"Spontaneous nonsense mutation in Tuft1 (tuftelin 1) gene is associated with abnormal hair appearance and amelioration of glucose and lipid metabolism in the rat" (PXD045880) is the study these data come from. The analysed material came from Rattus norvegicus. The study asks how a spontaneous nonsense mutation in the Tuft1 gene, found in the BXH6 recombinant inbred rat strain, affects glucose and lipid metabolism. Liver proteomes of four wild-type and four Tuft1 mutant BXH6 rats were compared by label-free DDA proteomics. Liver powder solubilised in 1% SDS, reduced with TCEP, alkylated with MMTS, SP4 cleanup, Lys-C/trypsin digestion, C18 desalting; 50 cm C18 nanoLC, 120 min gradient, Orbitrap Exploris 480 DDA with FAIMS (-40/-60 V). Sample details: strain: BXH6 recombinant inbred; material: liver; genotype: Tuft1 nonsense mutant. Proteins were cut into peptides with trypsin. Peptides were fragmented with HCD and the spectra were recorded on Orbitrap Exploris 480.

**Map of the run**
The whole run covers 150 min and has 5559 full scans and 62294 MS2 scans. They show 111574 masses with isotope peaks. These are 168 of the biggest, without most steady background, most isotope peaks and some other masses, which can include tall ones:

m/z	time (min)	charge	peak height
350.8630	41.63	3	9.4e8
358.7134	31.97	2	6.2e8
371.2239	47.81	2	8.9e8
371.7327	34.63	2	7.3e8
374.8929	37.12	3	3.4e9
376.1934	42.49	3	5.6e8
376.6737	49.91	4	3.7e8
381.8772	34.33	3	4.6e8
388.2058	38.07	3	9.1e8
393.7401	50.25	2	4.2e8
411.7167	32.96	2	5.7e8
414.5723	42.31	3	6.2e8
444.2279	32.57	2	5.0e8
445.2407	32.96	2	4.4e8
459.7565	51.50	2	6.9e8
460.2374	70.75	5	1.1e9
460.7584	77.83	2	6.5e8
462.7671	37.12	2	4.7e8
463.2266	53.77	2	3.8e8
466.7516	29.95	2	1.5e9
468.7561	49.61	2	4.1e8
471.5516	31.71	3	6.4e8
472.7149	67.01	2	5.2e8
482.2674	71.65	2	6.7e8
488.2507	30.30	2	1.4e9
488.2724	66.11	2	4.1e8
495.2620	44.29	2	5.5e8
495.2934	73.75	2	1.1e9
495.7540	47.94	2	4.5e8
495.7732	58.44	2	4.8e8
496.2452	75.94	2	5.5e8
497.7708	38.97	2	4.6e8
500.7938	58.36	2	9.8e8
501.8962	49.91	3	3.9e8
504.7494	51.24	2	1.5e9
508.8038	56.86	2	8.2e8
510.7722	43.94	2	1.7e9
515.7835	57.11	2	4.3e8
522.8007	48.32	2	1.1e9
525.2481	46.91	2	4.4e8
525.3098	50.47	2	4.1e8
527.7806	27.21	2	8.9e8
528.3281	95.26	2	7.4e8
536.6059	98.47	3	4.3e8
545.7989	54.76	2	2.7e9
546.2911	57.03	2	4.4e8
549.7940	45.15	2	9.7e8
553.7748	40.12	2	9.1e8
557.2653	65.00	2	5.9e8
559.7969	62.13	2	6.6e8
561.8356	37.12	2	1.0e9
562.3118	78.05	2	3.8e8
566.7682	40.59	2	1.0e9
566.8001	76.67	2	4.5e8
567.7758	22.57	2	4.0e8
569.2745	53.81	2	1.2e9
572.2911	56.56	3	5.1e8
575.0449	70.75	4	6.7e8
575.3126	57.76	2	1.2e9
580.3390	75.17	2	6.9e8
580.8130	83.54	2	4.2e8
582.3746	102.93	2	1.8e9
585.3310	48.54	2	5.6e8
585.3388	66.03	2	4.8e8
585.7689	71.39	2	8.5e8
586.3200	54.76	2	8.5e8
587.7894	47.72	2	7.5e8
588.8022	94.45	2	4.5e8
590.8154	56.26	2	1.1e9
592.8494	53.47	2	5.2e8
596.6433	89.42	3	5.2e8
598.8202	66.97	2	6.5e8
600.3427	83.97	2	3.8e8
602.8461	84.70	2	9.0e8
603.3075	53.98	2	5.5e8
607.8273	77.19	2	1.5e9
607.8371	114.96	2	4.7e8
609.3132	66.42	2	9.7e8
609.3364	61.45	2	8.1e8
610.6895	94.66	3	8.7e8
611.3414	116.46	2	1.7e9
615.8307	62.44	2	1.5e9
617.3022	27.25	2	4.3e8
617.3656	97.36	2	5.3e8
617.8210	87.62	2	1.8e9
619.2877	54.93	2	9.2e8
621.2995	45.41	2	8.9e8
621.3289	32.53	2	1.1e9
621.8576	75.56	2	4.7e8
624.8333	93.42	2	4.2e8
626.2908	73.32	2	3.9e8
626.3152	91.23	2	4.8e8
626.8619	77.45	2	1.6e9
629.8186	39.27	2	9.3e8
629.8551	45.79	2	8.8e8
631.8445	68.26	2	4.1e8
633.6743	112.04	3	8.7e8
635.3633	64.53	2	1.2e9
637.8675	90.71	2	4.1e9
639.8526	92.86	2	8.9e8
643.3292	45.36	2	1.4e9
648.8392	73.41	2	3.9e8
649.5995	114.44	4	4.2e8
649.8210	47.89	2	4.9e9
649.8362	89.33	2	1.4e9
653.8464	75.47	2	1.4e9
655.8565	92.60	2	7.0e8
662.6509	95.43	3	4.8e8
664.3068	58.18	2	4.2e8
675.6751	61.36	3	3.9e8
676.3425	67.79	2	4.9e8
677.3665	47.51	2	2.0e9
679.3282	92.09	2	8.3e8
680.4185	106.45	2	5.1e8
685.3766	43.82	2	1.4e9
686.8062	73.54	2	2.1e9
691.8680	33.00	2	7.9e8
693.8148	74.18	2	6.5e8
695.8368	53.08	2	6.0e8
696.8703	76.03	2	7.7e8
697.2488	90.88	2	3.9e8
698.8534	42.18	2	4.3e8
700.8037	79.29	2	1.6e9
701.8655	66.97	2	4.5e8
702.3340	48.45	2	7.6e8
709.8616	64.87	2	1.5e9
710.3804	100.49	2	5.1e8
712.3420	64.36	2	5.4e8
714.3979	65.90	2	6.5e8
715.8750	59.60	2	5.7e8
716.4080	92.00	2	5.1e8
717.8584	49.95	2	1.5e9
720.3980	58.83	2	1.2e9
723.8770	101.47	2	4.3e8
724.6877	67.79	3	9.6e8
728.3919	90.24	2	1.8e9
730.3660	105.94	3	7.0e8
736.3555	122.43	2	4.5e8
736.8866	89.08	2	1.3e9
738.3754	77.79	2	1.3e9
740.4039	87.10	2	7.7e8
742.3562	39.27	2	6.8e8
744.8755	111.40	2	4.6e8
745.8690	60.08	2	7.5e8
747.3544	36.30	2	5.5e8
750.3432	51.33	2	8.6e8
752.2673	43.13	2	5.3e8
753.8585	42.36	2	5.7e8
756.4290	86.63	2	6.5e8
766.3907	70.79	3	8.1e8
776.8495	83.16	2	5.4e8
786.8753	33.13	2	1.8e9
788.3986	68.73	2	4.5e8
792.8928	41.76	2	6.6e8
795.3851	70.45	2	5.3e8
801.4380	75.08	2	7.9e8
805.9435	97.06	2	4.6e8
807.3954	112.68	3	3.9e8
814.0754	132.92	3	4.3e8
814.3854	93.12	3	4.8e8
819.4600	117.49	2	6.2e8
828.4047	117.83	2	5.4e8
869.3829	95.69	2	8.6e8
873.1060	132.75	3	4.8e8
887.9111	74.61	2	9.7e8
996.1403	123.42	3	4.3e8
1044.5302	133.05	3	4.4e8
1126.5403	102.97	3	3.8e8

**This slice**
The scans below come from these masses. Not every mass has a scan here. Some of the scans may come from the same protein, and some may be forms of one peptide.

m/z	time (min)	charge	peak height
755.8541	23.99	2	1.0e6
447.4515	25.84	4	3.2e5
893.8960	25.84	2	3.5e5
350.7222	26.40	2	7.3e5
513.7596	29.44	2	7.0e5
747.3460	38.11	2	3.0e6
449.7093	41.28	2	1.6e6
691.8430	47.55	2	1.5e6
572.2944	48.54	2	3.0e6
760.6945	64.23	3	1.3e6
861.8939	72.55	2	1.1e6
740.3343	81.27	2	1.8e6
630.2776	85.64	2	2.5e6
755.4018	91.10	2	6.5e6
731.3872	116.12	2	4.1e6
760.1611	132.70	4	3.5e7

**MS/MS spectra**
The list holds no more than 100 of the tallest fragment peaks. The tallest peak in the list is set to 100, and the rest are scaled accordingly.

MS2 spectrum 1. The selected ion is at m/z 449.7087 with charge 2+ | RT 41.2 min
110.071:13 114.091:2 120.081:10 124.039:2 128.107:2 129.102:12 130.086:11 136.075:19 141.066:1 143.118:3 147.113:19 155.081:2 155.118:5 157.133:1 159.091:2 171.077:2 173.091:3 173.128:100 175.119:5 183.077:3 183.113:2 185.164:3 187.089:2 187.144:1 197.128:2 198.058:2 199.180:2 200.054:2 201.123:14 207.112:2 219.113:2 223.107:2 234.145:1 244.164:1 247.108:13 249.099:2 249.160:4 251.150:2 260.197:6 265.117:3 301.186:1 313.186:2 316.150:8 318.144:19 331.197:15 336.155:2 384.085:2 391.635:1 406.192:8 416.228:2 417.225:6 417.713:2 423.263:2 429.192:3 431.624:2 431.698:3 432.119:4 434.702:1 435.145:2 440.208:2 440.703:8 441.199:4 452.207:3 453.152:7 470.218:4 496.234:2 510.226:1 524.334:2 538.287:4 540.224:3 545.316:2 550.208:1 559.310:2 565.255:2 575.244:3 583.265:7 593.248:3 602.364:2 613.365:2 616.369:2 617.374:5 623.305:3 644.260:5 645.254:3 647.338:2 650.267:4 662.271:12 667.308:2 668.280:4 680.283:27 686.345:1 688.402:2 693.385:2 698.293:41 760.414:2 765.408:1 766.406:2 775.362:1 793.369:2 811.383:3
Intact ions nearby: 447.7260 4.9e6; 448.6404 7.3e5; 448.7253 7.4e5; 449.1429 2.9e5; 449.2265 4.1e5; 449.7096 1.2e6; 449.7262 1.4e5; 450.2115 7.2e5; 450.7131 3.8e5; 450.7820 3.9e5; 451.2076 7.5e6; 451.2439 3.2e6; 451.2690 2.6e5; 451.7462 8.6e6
Possible peptides:
1) LSDMYNR, probability 0.30
2) other, probability 0.70
Source protein: Klotho beta (Klb, D3Z8T6), if the peptide is right
Peak labels:
| m/z | ion |
|---|---|
| 175.119 | y1 +R |
| 583.265 | y4 +MYN |
| 698.293 | y5 +D |
| 201.123 | b2 +LS |
| 316.150 | b3 +D |
| 565.255 | y4-H2O |
| 680.283 | y5-H2O |
| 183.113 | b2-H2O |
| 173.128 | a2 |
| 440.703 | parent-H2O 2+ |
| 441.199 | parent-NH3 2+ |
| 136.075 | imm. Y |

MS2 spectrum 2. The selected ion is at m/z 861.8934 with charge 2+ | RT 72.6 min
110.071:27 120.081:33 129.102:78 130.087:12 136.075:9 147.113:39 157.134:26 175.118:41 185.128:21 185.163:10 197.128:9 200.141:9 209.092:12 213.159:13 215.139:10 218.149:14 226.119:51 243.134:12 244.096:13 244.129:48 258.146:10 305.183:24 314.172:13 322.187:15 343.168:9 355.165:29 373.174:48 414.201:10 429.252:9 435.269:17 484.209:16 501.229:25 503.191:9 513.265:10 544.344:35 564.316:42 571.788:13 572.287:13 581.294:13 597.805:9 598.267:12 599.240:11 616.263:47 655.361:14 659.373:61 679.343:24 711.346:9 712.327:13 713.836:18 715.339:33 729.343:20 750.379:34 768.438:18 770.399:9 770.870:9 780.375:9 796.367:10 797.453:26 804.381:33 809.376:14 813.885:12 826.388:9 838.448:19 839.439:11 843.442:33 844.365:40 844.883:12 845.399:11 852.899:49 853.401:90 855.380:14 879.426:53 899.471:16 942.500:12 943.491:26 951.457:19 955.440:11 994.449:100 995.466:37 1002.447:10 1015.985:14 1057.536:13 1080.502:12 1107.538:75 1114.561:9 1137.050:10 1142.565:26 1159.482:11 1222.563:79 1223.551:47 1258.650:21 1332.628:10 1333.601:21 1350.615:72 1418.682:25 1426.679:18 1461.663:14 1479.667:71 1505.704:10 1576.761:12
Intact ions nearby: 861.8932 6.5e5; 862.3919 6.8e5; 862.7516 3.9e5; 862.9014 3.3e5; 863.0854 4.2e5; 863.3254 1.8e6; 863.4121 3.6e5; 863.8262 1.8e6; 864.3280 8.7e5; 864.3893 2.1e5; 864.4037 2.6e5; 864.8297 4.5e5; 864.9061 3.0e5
Possible peptides:
1) DKEQDLDEADELFR, probability 0.99
Source protein: Cytochrome P450 family 8 subfamily B member 1 (Cyp8b1, G3V8J2)
Peak labels:
| m/z | ion |
|---|---|
| 175.118 | y1 +R |
| 322.187 | y2 +F |
| 435.269 | y3 +L |
| 564.316 | y4 +E |
| 679.343 | y5 +D |
| 750.379 | y6 +A |
| 879.426 | y7 +E |
| 994.449 | y8 +D |
| 1107.538 | y9 +L |
| 1222.563 | y10 +D |
| 1350.615 | y11 +Q |
| 1479.667 | y12 +E |
| 804.381 | y13 2+ +K |
| 244.129 | b2 +DK |
| 373.174 | b3 +E |
| 501.229 | b4 +Q |
| 616.263 | b5 +D |
| 729.343 | b6 +L |
| 844.365 | b7 +D |
| 1159.482 | b10 +EAD |
| 1332.628 | y11-H2O |
| 1333.601 | y11-NH3 |
| 1461.663 | y12-H2O |
| 226.119 | b2-H2O |
| 355.165 | b3-H2O |
| 484.209 | b4-NH3 |
| 599.240 | b5-NH3 |
| 712.327 | b6-NH3 |
| 852.899 | parent-H2O 2+ |
| 215.139 | int. EL-CO |
| 243.134 | int. EL |
| 258.146 | int. KE |
| 120.081 | imm. F |
| 853.401 | parent-H2O 2+ isotope |

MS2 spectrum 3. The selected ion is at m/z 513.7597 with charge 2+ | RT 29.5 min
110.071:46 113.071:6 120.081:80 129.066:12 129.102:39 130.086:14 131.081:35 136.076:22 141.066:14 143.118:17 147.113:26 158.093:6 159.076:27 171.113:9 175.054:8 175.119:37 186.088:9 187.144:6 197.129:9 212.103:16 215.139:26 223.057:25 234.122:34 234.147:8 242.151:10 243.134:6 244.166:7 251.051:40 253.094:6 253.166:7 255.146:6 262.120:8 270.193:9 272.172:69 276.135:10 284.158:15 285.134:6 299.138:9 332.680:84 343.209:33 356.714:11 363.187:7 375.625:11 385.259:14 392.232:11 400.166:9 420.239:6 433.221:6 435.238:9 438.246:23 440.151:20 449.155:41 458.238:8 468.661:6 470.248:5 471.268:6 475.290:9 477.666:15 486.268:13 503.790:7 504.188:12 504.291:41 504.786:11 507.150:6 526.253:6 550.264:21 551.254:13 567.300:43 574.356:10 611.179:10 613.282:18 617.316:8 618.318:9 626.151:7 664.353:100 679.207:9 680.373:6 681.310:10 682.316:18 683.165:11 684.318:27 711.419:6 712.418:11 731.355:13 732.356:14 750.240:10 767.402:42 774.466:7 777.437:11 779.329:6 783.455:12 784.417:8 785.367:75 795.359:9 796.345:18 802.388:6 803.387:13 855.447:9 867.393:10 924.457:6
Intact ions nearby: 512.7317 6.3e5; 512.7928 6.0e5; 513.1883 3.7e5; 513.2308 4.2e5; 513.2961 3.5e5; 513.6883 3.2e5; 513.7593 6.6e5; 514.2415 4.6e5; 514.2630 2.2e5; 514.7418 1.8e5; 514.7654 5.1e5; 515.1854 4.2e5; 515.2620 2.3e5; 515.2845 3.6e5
Possible peptides:
1) AGITASYSEK, probability 0.90
Source protein: Cation-independent mannose-6-phosphate receptor (Igf2r, G3V824)
Peak labels:
| m/z | ion |
|---|---|
| 147.113 | y1 +K |
| 363.187 | y3 +SE |
| 526.253 | y4 +Y |
| 613.282 | y5 +S |
| 684.318 | y6 +A |
| 785.367 | y7 +T |
| 129.066 | b2 +AG |
| 242.151 | b3 +I |
| 129.102 | y1-H2O |
| 130.086 | y1-NH3 |
| 136.076 | imm. Y |

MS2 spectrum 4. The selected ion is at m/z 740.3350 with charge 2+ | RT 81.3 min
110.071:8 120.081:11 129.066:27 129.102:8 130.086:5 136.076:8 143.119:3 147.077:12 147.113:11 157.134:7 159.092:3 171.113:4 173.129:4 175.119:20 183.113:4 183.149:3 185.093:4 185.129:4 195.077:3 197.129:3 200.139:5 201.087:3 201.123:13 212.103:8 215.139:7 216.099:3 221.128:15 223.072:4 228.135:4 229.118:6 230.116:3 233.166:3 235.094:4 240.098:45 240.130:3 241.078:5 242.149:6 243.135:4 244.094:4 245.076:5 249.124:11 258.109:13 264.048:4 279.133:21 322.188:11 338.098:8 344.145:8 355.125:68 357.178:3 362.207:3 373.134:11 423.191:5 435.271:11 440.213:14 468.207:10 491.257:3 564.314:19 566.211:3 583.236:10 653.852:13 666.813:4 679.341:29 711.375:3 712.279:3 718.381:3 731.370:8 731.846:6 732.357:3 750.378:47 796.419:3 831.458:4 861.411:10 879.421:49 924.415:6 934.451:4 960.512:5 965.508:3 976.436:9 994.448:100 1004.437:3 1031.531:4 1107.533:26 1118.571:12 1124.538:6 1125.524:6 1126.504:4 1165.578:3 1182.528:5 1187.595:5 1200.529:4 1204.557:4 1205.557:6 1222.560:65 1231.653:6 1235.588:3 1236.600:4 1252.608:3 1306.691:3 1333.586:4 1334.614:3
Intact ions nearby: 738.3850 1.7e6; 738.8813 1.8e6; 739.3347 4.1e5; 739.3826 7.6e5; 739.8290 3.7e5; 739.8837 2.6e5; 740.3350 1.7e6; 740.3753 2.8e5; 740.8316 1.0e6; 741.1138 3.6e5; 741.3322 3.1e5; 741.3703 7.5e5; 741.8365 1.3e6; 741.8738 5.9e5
Compared with scan 2, this peptide measures about 243.12 Da lighter. The peaks in common include scan 2's y3, y4, y5, y6, y7, y8, y9 and y10. Shifted by that mass: scan 2's b4 to 258.109 (b2 here).
Possible peptides:
1) EQDLDEADELFR, probability 0.99
Source protein: Cytochrome P450 family 8 subfamily B member 1 (Cyp8b1, G3V8J2)
Peak labels:
| m/z | ion |
|---|---|
| 175.119 | y1 +R |
| 322.188 | y2 +F |
| 435.271 | y3 +L |
| 564.314 | y4 +E |
| 679.341 | y5 +D |
| 750.378 | y6 +A |
| 879.421 | y7 +E |
| 440.213 | y7 2+ |
| 994.448 | y8 +D |
| 1107.533 | y9 +L |
| 1222.560 | y10 +D |
| 258.109 | b2 +EQ |
| 373.134 | b3 +D |
| 861.411 | y7-H2O |
| 976.436 | y8-H2O |
| 1204.557 | y10-H2O |
| 1333.586 | y11-NH3 |
| 666.813 | y11-H2O 2+ |
| 240.098 | b2-H2O |
| 355.125 | b3-H2O |
| 468.207 | b4-H2O |
| 583.236 | b5-H2O |
| 712.279 | b6-H2O |
| 230.116 | a2 |
| 201.087 | int. EA |
| 201.123 | int. DL-CO |
| 215.139 | int. EL-CO |
| 216.099 | int. QD-CO |
| 229.118 | int. DL |
| 243.135 | int. EL |
| 244.094 | int. QD |
| 245.076 | int. DE |
| 344.145 | int. DLD |
| 357.178 | int. QDL |
| 120.081 | imm. F |

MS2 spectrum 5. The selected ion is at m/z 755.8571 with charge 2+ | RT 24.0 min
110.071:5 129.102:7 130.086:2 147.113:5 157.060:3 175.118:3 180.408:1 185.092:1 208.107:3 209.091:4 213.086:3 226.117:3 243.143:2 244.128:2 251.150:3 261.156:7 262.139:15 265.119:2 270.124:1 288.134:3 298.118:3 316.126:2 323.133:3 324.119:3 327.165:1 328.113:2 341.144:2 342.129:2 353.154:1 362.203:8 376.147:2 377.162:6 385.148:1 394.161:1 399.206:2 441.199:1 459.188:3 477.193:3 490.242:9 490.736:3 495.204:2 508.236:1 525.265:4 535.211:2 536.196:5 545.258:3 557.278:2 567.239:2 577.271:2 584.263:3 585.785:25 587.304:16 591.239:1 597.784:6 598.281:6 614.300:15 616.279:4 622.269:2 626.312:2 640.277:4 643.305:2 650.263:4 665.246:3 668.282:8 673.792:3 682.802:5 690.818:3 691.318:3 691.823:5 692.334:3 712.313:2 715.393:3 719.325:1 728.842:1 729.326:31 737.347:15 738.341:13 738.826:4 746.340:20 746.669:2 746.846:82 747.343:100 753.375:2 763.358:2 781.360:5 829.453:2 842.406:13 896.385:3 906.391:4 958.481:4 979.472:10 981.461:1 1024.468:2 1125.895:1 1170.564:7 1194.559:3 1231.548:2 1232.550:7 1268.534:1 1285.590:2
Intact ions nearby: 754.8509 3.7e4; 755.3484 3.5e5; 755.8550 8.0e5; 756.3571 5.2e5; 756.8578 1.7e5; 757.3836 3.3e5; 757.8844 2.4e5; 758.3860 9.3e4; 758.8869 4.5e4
Possible peptides:
1) QPDPDENKPLDDK, probability 0.99
Source protein: Calpastatin (Cast, P27321)
Peak labels:
| m/z | ion |
|---|---|
| 147.113 | y1 +K |
| 262.139 | y2 +D |
| 377.162 | y3 +D |
| 490.242 | y4 +L |
| 587.304 | y5 +P |
| 715.393 | y6 +K |
| 829.453 | y7 +N |
| 958.481 | y8 +E |
| 1170.564 | y10 +PD |
| 585.785 | y10 2+ |
| 1285.590 | y11 +D |
| 643.305 | y11 2+ |
| 691.823 | y12 2+ +P |
| 226.117 | b2 +QP |
| 341.144 | b3 +D |
| 682.802 | b12 2+ |
| 129.102 | y1-H2O |
| 130.086 | y1-NH3 |
| 244.128 | y2-H2O |
| 577.271 | y10-NH3 2+ |
| 208.107 | b2-H2O |
| 209.091 | b2-NH3 |
| 323.133 | b3-H2O |
| 324.119 | b3-NH3 |
| 535.211 | b5-H2O |
| 536.196 | b5-NH3 |
| 665.246 | b6-NH3 |
| 906.391 | b8-H2O |
| 1231.548 | b11-H2O |
| 1232.550 | b11-NH3 |
| 616.279 | b11-H2O 2+ |
| 673.792 | b12-H2O 2+ |
| 746.846 | parent-H2O 2+ |
| 747.343 | parent-NH3 2+ |
| 185.092 | int. PD-CO |
| 213.086 | int. PD |
| 243.143 | int. NK |
| 328.113 | int. DPD |
| 342.129 | int. PDE |
| 441.199 | int. PLDD |
| 584.263 | int. PDENK |

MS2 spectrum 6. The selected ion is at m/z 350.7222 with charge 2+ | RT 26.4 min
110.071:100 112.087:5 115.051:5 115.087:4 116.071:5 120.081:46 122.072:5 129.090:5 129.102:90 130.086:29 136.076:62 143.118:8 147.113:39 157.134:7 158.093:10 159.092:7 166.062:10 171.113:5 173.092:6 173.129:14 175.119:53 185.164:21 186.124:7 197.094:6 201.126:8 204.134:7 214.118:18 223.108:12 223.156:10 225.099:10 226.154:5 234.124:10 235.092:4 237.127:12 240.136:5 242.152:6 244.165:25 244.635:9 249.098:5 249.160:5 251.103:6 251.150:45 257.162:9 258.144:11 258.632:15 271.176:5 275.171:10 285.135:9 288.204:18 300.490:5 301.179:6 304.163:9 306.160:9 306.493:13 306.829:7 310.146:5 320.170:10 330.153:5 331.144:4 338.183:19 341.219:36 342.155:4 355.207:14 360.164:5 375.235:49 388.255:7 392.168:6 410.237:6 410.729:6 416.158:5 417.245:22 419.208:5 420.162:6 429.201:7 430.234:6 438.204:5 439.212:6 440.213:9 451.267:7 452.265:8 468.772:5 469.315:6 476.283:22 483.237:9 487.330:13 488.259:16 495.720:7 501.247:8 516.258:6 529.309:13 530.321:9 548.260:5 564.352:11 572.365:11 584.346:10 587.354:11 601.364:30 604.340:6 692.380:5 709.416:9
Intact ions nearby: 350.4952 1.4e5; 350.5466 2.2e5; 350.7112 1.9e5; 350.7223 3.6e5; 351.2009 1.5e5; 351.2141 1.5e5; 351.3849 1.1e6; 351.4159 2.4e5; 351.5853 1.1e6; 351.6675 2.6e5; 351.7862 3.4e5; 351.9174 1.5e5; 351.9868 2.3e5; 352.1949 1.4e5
Possible peptides:
1) VAAALQK, probability 0.90
Source protein: Sciellin (Scel, A0A8I6AX24)
Peak labels:
| m/z | ion |
|---|---|
| 147.113 | y1 +K |
| 275.171 | y2 +Q |
| 388.255 | y3 +L |
| 530.321 | y5 +AA |
| 601.364 | y6 +A |
| 171.113 | b2 +VA |
| 242.152 | b3 +A |
| 129.102 | y1-H2O |
| 130.086 | y1-NH3 |
| 257.162 | y2-H2O |
| 258.144 | y2-NH3 |
| 584.346 | y6-NH3 |
| 143.118 | a2 |

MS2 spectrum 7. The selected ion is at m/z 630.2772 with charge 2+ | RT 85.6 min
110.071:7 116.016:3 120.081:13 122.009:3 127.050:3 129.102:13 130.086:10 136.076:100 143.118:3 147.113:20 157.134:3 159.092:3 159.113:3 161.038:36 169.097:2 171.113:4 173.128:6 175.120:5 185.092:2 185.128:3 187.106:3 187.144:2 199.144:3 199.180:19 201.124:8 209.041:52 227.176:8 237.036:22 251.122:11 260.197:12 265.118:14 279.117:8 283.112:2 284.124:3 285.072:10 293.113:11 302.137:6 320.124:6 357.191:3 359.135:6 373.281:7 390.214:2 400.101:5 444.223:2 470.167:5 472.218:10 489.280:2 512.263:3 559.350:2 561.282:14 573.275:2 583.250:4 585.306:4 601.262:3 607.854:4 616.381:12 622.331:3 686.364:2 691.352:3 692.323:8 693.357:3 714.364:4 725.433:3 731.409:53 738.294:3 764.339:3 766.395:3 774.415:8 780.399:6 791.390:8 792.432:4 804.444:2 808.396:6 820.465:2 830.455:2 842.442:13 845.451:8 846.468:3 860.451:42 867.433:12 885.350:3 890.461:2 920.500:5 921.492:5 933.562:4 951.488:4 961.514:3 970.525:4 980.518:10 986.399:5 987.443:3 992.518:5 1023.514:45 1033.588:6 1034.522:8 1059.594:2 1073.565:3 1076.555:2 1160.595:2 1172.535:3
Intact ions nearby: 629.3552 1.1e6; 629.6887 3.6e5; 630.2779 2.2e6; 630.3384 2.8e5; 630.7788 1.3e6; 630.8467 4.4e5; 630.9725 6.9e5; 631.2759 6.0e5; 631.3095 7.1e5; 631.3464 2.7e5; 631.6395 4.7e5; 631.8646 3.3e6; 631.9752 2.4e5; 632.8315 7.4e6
Possible peptides:
1) SC(mmts)YEDGWLIK, probability 0.99
Source protein: Glycine cleavage system H protein, mitochondrial (Gcsh, Q5I0P2)
Peak labels:
| m/z | ion |
|---|---|
| 147.113 | y1 +K |
| 260.197 | y2 +I |
| 373.281 | y3 +L |
| 616.381 | y5 +GW |
| 731.409 | y6 +D |
| 860.451 | y7 +E |
| 1023.514 | y8 +Y |
| 512.263 | y8 2+ |
| 237.036 | b2 +SC(mmts) |
| 400.101 | b3 +Y |
| 129.102 | y1-H2O |
| 130.086 | y1-NH3 |
| 842.442 | y7-H2O |
| 209.041 | a2 |
| 199.180 | int. LI-CO |
| 227.176 | int. LI |
| 265.118 | int. YE-CO |
| 293.113 | int. YE |
| 357.191 | int. GWL |
| 359.135 | int. DGW |
| 472.218 | int. DGWL |
| 136.076 | imm. Y |
| 159.092 | imm. W |
Further peaks fit a co-eluting peptide: EEDATLSSPAVVMPTMGR [z=3] - y1 175.120, y5 561.282, y6 692.323, y7 791.390, y8 890.461

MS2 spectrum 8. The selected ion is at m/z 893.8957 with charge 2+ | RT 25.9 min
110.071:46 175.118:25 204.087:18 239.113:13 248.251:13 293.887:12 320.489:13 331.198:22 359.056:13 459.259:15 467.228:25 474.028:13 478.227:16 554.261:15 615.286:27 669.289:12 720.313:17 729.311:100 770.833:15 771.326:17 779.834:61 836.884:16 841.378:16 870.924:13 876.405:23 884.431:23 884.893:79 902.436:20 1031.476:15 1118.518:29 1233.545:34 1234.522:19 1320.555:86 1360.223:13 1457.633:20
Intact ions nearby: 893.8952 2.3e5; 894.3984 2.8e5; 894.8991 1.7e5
Possible peptides:
1) DLTHSDSESSLHTSDR, probability 0.99
Source protein: Stromal interaction molecule 1 (Stim1, P84903)
Peak labels:
| m/z | ion |
|---|---|
| 175.118 | y1 +R |
| 478.227 | y4 +TSD |
| 615.286 | y5 +H |
| 902.436 | y8 +SSL |
| 1031.476 | y9 +E |
| 1118.518 | y10 +S |
| 1233.545 | y11 +D |
| 1320.555 | y12 +S |
| 1457.633 | y13 +H |
| 729.311 | y13 2+ |
| 779.834 | y14 2+ +T |
| 467.228 | b4 |
| 554.261 | b5 +S |
| 669.289 | b6 +D |
| 884.431 | y8-H2O |
| 720.313 | y13-H2O 2+ |
| 770.833 | y14-H2O 2+ |
| 771.326 | y14-NH3 2+ |
| 884.893 | parent-H2O 2+ |
| 239.113 | int. TH |
| 110.071 | imm. H |

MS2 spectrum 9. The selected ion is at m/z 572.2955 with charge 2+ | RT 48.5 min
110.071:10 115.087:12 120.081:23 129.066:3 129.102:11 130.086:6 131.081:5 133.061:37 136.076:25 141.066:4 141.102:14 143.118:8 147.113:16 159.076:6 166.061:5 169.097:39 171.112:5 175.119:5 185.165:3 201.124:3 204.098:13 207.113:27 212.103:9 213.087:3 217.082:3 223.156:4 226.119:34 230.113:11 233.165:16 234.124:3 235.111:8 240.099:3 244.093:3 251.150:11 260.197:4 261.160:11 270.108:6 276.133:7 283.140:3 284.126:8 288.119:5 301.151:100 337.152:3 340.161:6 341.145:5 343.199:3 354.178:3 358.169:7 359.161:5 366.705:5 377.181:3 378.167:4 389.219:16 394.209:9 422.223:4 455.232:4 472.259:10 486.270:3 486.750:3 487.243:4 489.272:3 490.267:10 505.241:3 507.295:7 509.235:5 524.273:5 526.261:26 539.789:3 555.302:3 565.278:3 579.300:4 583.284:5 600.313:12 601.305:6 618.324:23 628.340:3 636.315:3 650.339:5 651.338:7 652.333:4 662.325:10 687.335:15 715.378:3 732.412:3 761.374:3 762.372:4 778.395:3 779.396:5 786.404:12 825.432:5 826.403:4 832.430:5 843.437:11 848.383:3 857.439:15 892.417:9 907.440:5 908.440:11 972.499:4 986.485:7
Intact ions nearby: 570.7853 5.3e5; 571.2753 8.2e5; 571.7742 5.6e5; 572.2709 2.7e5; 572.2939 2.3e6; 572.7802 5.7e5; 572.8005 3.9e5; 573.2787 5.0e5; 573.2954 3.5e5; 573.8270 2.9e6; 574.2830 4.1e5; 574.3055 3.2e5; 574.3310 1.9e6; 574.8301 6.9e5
Possible peptides:
1) GDKGPAGPYGPK, probability 0.99
Source protein: Collagen alpha-1(XXVIII) chain (Col28a1, D3ZN64)
Peak labels:
| m/z | ion |
|---|---|
| 147.113 | y1 +K |
| 618.324 | y6 |
| 786.404 | y8 +PA |
| 843.437 | y9 +G |
| 422.223 | y9 2+ |
| 486.270 | y10 2+ +K |
| 301.151 | b3 +GDK |
| 358.169 | b4 +G |
| 455.232 | b5 +P |
| 526.261 | b6 +A |
| 583.284 | b7 +G |
| 129.102 | y1-H2O |
| 130.086 | y1-NH3 |
| 601.305 | y6-NH3 |
| 826.403 | y9-NH3 |
| 283.140 | b3-H2O |
| 284.126 | b3-NH3 |
| 340.161 | b4-H2O |
| 341.145 | b4-NH3 |
| 509.235 | b6-NH3 |
| 565.278 | b7-H2O |
| 662.325 | b8-H2O |
| 226.119 | int. GPA |
| 136.076 | imm. Y |
Further peaks fit a co-eluting peptide: ASEAVYDYVK [z=2] - b2 159.076, b3 288.119, y4 524.273, y5 687.335, y7 857.439, y8 986.485

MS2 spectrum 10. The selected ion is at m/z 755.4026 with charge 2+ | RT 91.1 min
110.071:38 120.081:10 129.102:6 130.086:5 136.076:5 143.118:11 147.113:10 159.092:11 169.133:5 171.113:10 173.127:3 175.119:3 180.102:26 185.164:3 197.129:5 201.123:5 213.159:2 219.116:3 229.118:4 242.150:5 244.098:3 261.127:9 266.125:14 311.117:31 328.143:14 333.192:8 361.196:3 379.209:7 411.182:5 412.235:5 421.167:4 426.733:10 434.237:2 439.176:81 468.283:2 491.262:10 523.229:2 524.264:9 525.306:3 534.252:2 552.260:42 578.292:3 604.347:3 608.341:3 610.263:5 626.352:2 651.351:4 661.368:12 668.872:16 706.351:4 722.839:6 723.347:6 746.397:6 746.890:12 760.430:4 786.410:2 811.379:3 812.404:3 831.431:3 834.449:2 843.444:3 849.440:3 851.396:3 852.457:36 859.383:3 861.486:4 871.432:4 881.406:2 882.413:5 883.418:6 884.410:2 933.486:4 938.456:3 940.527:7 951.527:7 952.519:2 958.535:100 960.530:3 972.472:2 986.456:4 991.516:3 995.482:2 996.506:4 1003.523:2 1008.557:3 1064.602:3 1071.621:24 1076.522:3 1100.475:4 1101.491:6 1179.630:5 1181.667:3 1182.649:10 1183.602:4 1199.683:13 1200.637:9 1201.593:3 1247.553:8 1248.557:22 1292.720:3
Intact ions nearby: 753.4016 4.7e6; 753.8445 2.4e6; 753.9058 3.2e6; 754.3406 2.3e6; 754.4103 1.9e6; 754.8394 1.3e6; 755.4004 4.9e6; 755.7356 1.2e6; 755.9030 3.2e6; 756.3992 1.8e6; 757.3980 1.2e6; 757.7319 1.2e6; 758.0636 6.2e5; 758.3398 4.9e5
Possible peptides:
1) (ac)-MHQIPTVGLGTWK, probability 0.99
Source protein: 1,5-anhydro-D-fructose reductase (Akr1e2, Q5U1Y4)
Peak labels:
| m/z | ion |
|---|---|
| 147.113 | y1 +K |
| 333.192 | y2 +W |
| 434.237 | y3 +T |
| 491.262 | y4 +G |
| 604.347 | y5 +L |
| 661.368 | y6 +G |
| 760.430 | y7 +V |
| 861.486 | y8 +T |
| 958.535 | y9 +P |
| 1071.621 | y10 +I |
| 1199.683 | y11 +Q |
| 668.872 | y12 2+ +H |
| 311.117 | b2 +(ac)-MH |
| 439.176 | b3 +Q |
| 552.260 | b4 +I |
| 129.102 | y1-H2O |
| 130.086 | y1-NH3 |
| 940.527 | y9-H2O |
| 1181.667 | y11-H2O |
| 1182.649 | y11-NH3 |
| 421.167 | b3-H2O |
| 534.252 | b4-H2O |
| 411.182 | a3 |
| 524.264 | a4 |
| 746.397 | parent-H2O 2+ |
| 746.890 | parent-NH3 2+ |
| 143.118 | int. GL-CO |
| 171.113 | int. GL |
| 173.127 | int. TV-CO |
| 201.123 | int. TV |
| 242.150 | int. QI |
| 266.125 | int. HQ |
| 379.209 | int. HQI |
| 468.283 | int. PTVGL |
| 525.306 | int. PTVGLG |
| 110.071 | imm. H |
| 159.092 | imm. W |

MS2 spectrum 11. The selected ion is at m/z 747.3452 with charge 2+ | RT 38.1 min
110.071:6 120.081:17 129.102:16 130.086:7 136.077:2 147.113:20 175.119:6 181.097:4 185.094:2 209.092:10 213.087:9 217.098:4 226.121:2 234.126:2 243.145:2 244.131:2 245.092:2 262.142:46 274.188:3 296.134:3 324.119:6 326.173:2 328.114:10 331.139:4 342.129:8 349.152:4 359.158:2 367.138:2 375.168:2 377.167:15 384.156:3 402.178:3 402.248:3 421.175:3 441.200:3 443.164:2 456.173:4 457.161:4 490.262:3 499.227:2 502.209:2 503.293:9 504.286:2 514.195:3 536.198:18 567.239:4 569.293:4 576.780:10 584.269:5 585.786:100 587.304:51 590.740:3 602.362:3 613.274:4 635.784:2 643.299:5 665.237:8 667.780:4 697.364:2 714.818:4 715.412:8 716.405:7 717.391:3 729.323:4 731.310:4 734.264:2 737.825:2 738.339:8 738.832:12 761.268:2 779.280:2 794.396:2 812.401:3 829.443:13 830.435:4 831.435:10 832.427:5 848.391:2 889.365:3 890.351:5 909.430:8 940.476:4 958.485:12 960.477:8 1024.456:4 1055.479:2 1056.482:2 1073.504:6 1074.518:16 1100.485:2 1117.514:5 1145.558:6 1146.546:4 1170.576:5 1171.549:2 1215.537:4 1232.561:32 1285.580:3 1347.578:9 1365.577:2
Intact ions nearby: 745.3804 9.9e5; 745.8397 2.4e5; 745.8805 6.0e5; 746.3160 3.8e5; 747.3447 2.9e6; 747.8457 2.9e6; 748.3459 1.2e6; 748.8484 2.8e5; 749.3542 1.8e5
Relative to scan 5, the neutral mass is about 17.02 Da lighter. Recurring here: that scan's y3, y5, y7, y8, y10, y10 2+, y11 and y11 2+. Shifted by that mass: that scan's b2 to 209.092, b3 to 324.119.
Possible peptides:
1) (pyro)-QPDPDENKPLDDK, probability 0.99
Source protein: Calpastatin (Cast, P27321)
Peak labels:
| m/z | ion |
|---|---|
| 147.113 | y1 +K |
| 262.142 | y2 +D |
| 377.167 | y3 +D |
| 587.304 | y5 +PL |
| 829.443 | y7 +NK |
| 958.485 | y8 +E |
| 1073.504 | y9 +D |
| 1170.576 | y10 +P |
| 585.786 | y10 2+ |
| 1285.580 | y11 +D |
| 643.299 | y11 2+ |
| 209.092 | b2 +(pyro)-QP |
| 324.119 | b3 +D |
| 421.175 | b4 +P |
| 536.198 | b5 +D |
| 665.237 | b6 +E |
| 779.280 | b7 +N |
| 1117.514 | b10 +KPL |
| 1232.561 | b11 +D |
| 1347.578 | b12 +D |
| 129.102 | y1-H2O |
| 130.086 | y1-NH3 |
| 244.131 | y2-H2O |
| 359.158 | y3-H2O |
| 569.293 | y5-H2O |
| 812.401 | y7-NH3 |
| 940.476 | y8-H2O |
| 1056.482 | y9-NH3 |
| 576.780 | y10-H2O 2+ |
| 761.268 | b7-H2O |
| 889.365 | b8-H2O |
| 890.351 | b8-NH3 |
| 1100.485 | b10-NH3 |
| 1215.537 | b11-NH3 |
| 181.097 | a2 |
| 738.339 | parent-H2O 2+ |
| 738.832 | parent-NH3 2+ |
| 185.094 | int. PD-CO |
| 213.087 | int. PD |
| 243.145 | int. NK |
| 326.173 | int. PLD |
| 328.114 | int. DPD |
| 342.129 | int. PDE |
| 441.200 | int. PLDD |
| 456.173 | int. PDEN |
| 584.269 | int. PDENK |

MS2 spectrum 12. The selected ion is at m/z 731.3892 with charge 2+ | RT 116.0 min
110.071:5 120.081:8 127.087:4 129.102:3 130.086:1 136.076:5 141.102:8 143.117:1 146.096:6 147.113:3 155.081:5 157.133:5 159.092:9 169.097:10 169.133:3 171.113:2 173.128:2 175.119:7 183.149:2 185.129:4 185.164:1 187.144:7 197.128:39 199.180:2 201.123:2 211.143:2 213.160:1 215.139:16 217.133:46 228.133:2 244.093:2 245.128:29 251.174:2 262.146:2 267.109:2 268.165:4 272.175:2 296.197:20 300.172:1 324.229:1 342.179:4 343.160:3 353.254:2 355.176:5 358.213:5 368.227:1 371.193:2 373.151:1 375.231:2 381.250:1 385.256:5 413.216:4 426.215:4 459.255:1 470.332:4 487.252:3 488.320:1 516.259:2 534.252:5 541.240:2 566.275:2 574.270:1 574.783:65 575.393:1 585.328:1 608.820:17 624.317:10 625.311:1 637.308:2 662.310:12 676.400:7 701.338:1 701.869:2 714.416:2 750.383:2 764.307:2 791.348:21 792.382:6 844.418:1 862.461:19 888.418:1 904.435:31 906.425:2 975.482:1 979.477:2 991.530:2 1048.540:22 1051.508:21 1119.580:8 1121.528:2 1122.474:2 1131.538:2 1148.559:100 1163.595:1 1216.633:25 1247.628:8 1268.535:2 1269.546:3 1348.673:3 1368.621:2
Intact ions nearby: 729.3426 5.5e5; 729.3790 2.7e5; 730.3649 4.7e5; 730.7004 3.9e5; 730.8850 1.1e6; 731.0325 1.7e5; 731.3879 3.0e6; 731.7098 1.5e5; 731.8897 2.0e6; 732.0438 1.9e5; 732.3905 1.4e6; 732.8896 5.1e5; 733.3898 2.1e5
Possible peptides:
1) ITVPFLEQC(mmts)PIR, probability 0.99
Source protein: Prolyl endopeptidase (Prep, O70196)
Peak labels:
| m/z | ion |
|---|---|
| 175.119 | y1 +R |
| 385.256 | y3 +PI |
| 534.252 | y4 +C(mmts) |
| 662.310 | y5 +Q |
| 791.348 | y6 +E |
| 904.435 | y7 +L |
| 1051.508 | y8 +F |
| 1148.559 | y9 +P |
| 574.783 | y9 2+ |
| 1247.628 | y10 +V |
| 624.317 | y10 2+ |
| 1348.673 | y11 +T |
| 215.139 | b2 +IT |
| 368.227 | y3-NH3 |
| 1131.538 | y9-NH3 |
| 197.128 | b2-H2O |
| 296.197 | b3-H2O |
| 187.144 | a2 |
| 173.128 | int. TV-CO |
| 183.149 | int. PI-CO |
| 201.123 | int. TV |
| 211.143 | int. PI |
| 217.133 | int. PF-CO |
| 245.128 | int. PF |
| 358.213 | int. PFL |
| 371.193 | int. LEQ |
| 487.252 | int. PFLE |
| 764.307 | int. PFLEQC(mmts) |
| 120.081 | imm. F |

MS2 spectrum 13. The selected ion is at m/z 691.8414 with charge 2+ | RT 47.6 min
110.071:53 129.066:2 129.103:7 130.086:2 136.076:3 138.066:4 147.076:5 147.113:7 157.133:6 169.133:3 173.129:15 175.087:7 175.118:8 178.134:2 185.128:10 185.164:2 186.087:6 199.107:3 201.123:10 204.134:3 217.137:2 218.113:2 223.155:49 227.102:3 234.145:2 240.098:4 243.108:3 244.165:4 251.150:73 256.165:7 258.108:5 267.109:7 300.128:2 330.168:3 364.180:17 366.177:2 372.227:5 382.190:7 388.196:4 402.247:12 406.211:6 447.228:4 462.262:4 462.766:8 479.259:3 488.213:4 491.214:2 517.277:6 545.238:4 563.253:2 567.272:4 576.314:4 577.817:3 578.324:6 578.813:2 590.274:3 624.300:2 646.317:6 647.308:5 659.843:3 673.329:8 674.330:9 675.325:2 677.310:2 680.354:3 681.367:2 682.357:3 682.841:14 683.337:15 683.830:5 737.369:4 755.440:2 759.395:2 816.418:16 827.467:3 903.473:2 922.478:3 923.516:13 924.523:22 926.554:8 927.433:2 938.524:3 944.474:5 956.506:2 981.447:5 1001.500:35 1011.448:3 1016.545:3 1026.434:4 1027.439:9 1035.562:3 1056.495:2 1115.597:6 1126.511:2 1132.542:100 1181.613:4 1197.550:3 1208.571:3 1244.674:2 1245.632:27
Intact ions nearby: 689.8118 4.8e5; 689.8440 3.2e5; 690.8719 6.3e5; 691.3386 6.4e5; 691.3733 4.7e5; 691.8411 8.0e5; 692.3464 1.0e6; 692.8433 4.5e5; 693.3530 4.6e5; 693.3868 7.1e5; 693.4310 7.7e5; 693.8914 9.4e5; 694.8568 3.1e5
Possible peptides:
1) HLMGQGLEDLNR, probability 0.90
Source protein: Cytochrome P450 family 8 subfamily B member 1 (Cyp8b1, G3V8J2)
Peak labels:
| m/z | ion |
|---|---|
| 175.118 | y1 +R |
| 402.247 | y3 +LN |
| 517.277 | y4 +D |
| 646.317 | y5 +E |
| 759.395 | y6 +L |
| 816.418 | y7 +G |
| 944.474 | y8 +Q |
| 1001.500 | y9 +G |
| 1132.542 | y10 +M |
| 1245.632 | y11 +L |
| 251.150 | b2 +HL |
| 382.190 | b3 +M |
| 567.272 | b5 +GQ |
| 624.300 | b6 +G |
| 737.369 | b7 +L |
| 981.447 | b9 +ED |
| 1208.571 | b11 +LN |
| 364.180 | b3-H2O |
| 223.155 | a2 |
| 682.841 | parent-H2O 2+ |
| 683.337 | parent-NH3 2+ |
| 186.087 | int. GQ |
| 243.108 | int. GQG |
| 110.071 | imm. H |

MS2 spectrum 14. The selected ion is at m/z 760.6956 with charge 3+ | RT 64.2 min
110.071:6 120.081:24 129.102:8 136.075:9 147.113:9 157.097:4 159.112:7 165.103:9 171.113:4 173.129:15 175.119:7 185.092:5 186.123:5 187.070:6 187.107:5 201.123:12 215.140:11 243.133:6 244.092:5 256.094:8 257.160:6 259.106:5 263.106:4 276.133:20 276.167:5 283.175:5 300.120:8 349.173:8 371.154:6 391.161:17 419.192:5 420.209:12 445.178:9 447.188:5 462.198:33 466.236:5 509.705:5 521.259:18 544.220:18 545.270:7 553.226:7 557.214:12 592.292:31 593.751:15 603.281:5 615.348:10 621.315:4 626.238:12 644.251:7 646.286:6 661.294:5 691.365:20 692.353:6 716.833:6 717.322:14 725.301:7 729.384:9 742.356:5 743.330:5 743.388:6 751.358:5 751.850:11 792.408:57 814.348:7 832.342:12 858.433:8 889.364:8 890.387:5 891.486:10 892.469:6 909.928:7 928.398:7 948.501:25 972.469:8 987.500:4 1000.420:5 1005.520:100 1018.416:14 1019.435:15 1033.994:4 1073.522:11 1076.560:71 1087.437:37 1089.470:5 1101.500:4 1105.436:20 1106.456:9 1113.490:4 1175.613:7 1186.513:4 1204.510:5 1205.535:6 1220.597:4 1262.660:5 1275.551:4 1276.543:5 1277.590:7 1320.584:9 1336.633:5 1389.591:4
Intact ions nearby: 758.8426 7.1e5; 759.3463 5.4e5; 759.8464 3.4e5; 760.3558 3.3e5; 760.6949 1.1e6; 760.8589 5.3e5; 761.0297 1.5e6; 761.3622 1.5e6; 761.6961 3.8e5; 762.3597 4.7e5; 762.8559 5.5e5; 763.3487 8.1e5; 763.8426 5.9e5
Possible peptides:
1) FQDAPSADGESVAGGVTVATASDK, probability 0.99
Source protein: Calpastatin (Cast, P27321)
Peak labels:
| m/z | ion |
|---|---|
| 147.113 | y1 +K |
| 349.173 | y3 +SD |
| 420.209 | y4 +A |
| 521.259 | y5 +T |
| 592.292 | y6 +A |
| 691.365 | y7 +V |
| 792.408 | y8 +T |
| 891.486 | y9 +V |
| 948.501 | y10 +G |
| 1005.520 | y11 +G |
| 1076.560 | y12 +A |
| 1175.613 | y13 +V |
| 1262.660 | y14 +S |
| 909.928 | y20 2+ |
| 276.133 | b2 +FQ |
| 391.161 | b3 +D |
| 462.198 | b4 +A |
| 646.286 | b6 +PS |
| 717.322 | b7 +A |
| 832.342 | b8 +D |
| 889.364 | b9 +G |
| 1018.416 | b10 +E |
| 1105.436 | b11 +S |
| 1204.510 | b12 +V |
| 1275.551 | b13 +A |
| 1389.591 | b15 +GG |
| 129.102 | y1-H2O |
| 466.236 | y10-NH3 2+ |
| 987.500 | y11-H2O |
| 259.106 | b2-NH3 |
| 445.178 | b4-NH3 |
| 814.348 | b8-H2O |
| 1087.437 | b11-H2O |
| 1186.513 | b12-H2O |
| 157.097 | int. GV |
| 159.112 | int. SV-CO |
| 171.113 | int. VA |
| 173.129 | int. VT-CO |
| 187.070 | int. DA |
| 187.107 | int. SV |
| 201.123 | int. VT |
| 244.092 | int. QD |
| 371.154 | int. DAPS |
| 120.081 | imm. F |
| 1276.543 | b13 isotope |
Further peaks fit a co-eluting peptide: SPDFTNENPLETR [z=2] - y1 175.119, b2 185.092, y2 276.167, b3 300.120, b4 447.188, y5 615.348, y6 729.384, y7 858.433, y8 972.469, y9 1073.522, y10 1220.597

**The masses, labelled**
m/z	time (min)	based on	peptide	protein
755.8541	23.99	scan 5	QPDPDENKPLDDK	Cast
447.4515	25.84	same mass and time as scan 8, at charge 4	DLTHSDSESSLHTSDR	Stim1
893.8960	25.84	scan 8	DLTHSDSESSLHTSDR	Stim1
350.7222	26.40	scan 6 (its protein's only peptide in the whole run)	VAAALQK	Scel (rests on one peptide)
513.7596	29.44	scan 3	AGITASYSEK	Igf2r
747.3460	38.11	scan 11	(pyro)-QPDPDENKPLDDK	Cast
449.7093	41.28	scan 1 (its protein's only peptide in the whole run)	LSDMYNR (only a guess)	Klb, if the peptide is right (rests on one peptide)
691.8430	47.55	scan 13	HLMGQGLEDLNR	Cyp8b1
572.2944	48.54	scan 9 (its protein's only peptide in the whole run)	GDKGPAGPYGPK	Col28a1 (rests on one peptide)
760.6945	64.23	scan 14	FQDAPSADGESVAGGVTVATASDK	Cast
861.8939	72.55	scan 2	DKEQDLDEADELFR	Cyp8b1
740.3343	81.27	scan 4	EQDLDEADELFR	Cyp8b1
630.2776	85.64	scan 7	SC(mmts)YEDGWLIK	Gcsh
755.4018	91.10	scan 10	(ac)-MHQIPTVGLGTWK	Akr1e2
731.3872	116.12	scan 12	ITVPFLEQC(mmts)PIR	Prep
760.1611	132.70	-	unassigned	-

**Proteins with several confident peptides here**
- Scans 2, 4 and 13: 3 peptides of Cytochrome P450 family 8 subfamily B member 1 (Cyp8b1, G3V8J2). These scans cover residues 128-139 and 189-202 of its 551 residues.
- Scans 5, 11 and 14: 2 peptides of Calpastatin (Cast, P27321). These scans cover residues 138-161 and 587-599 of its 713 residues.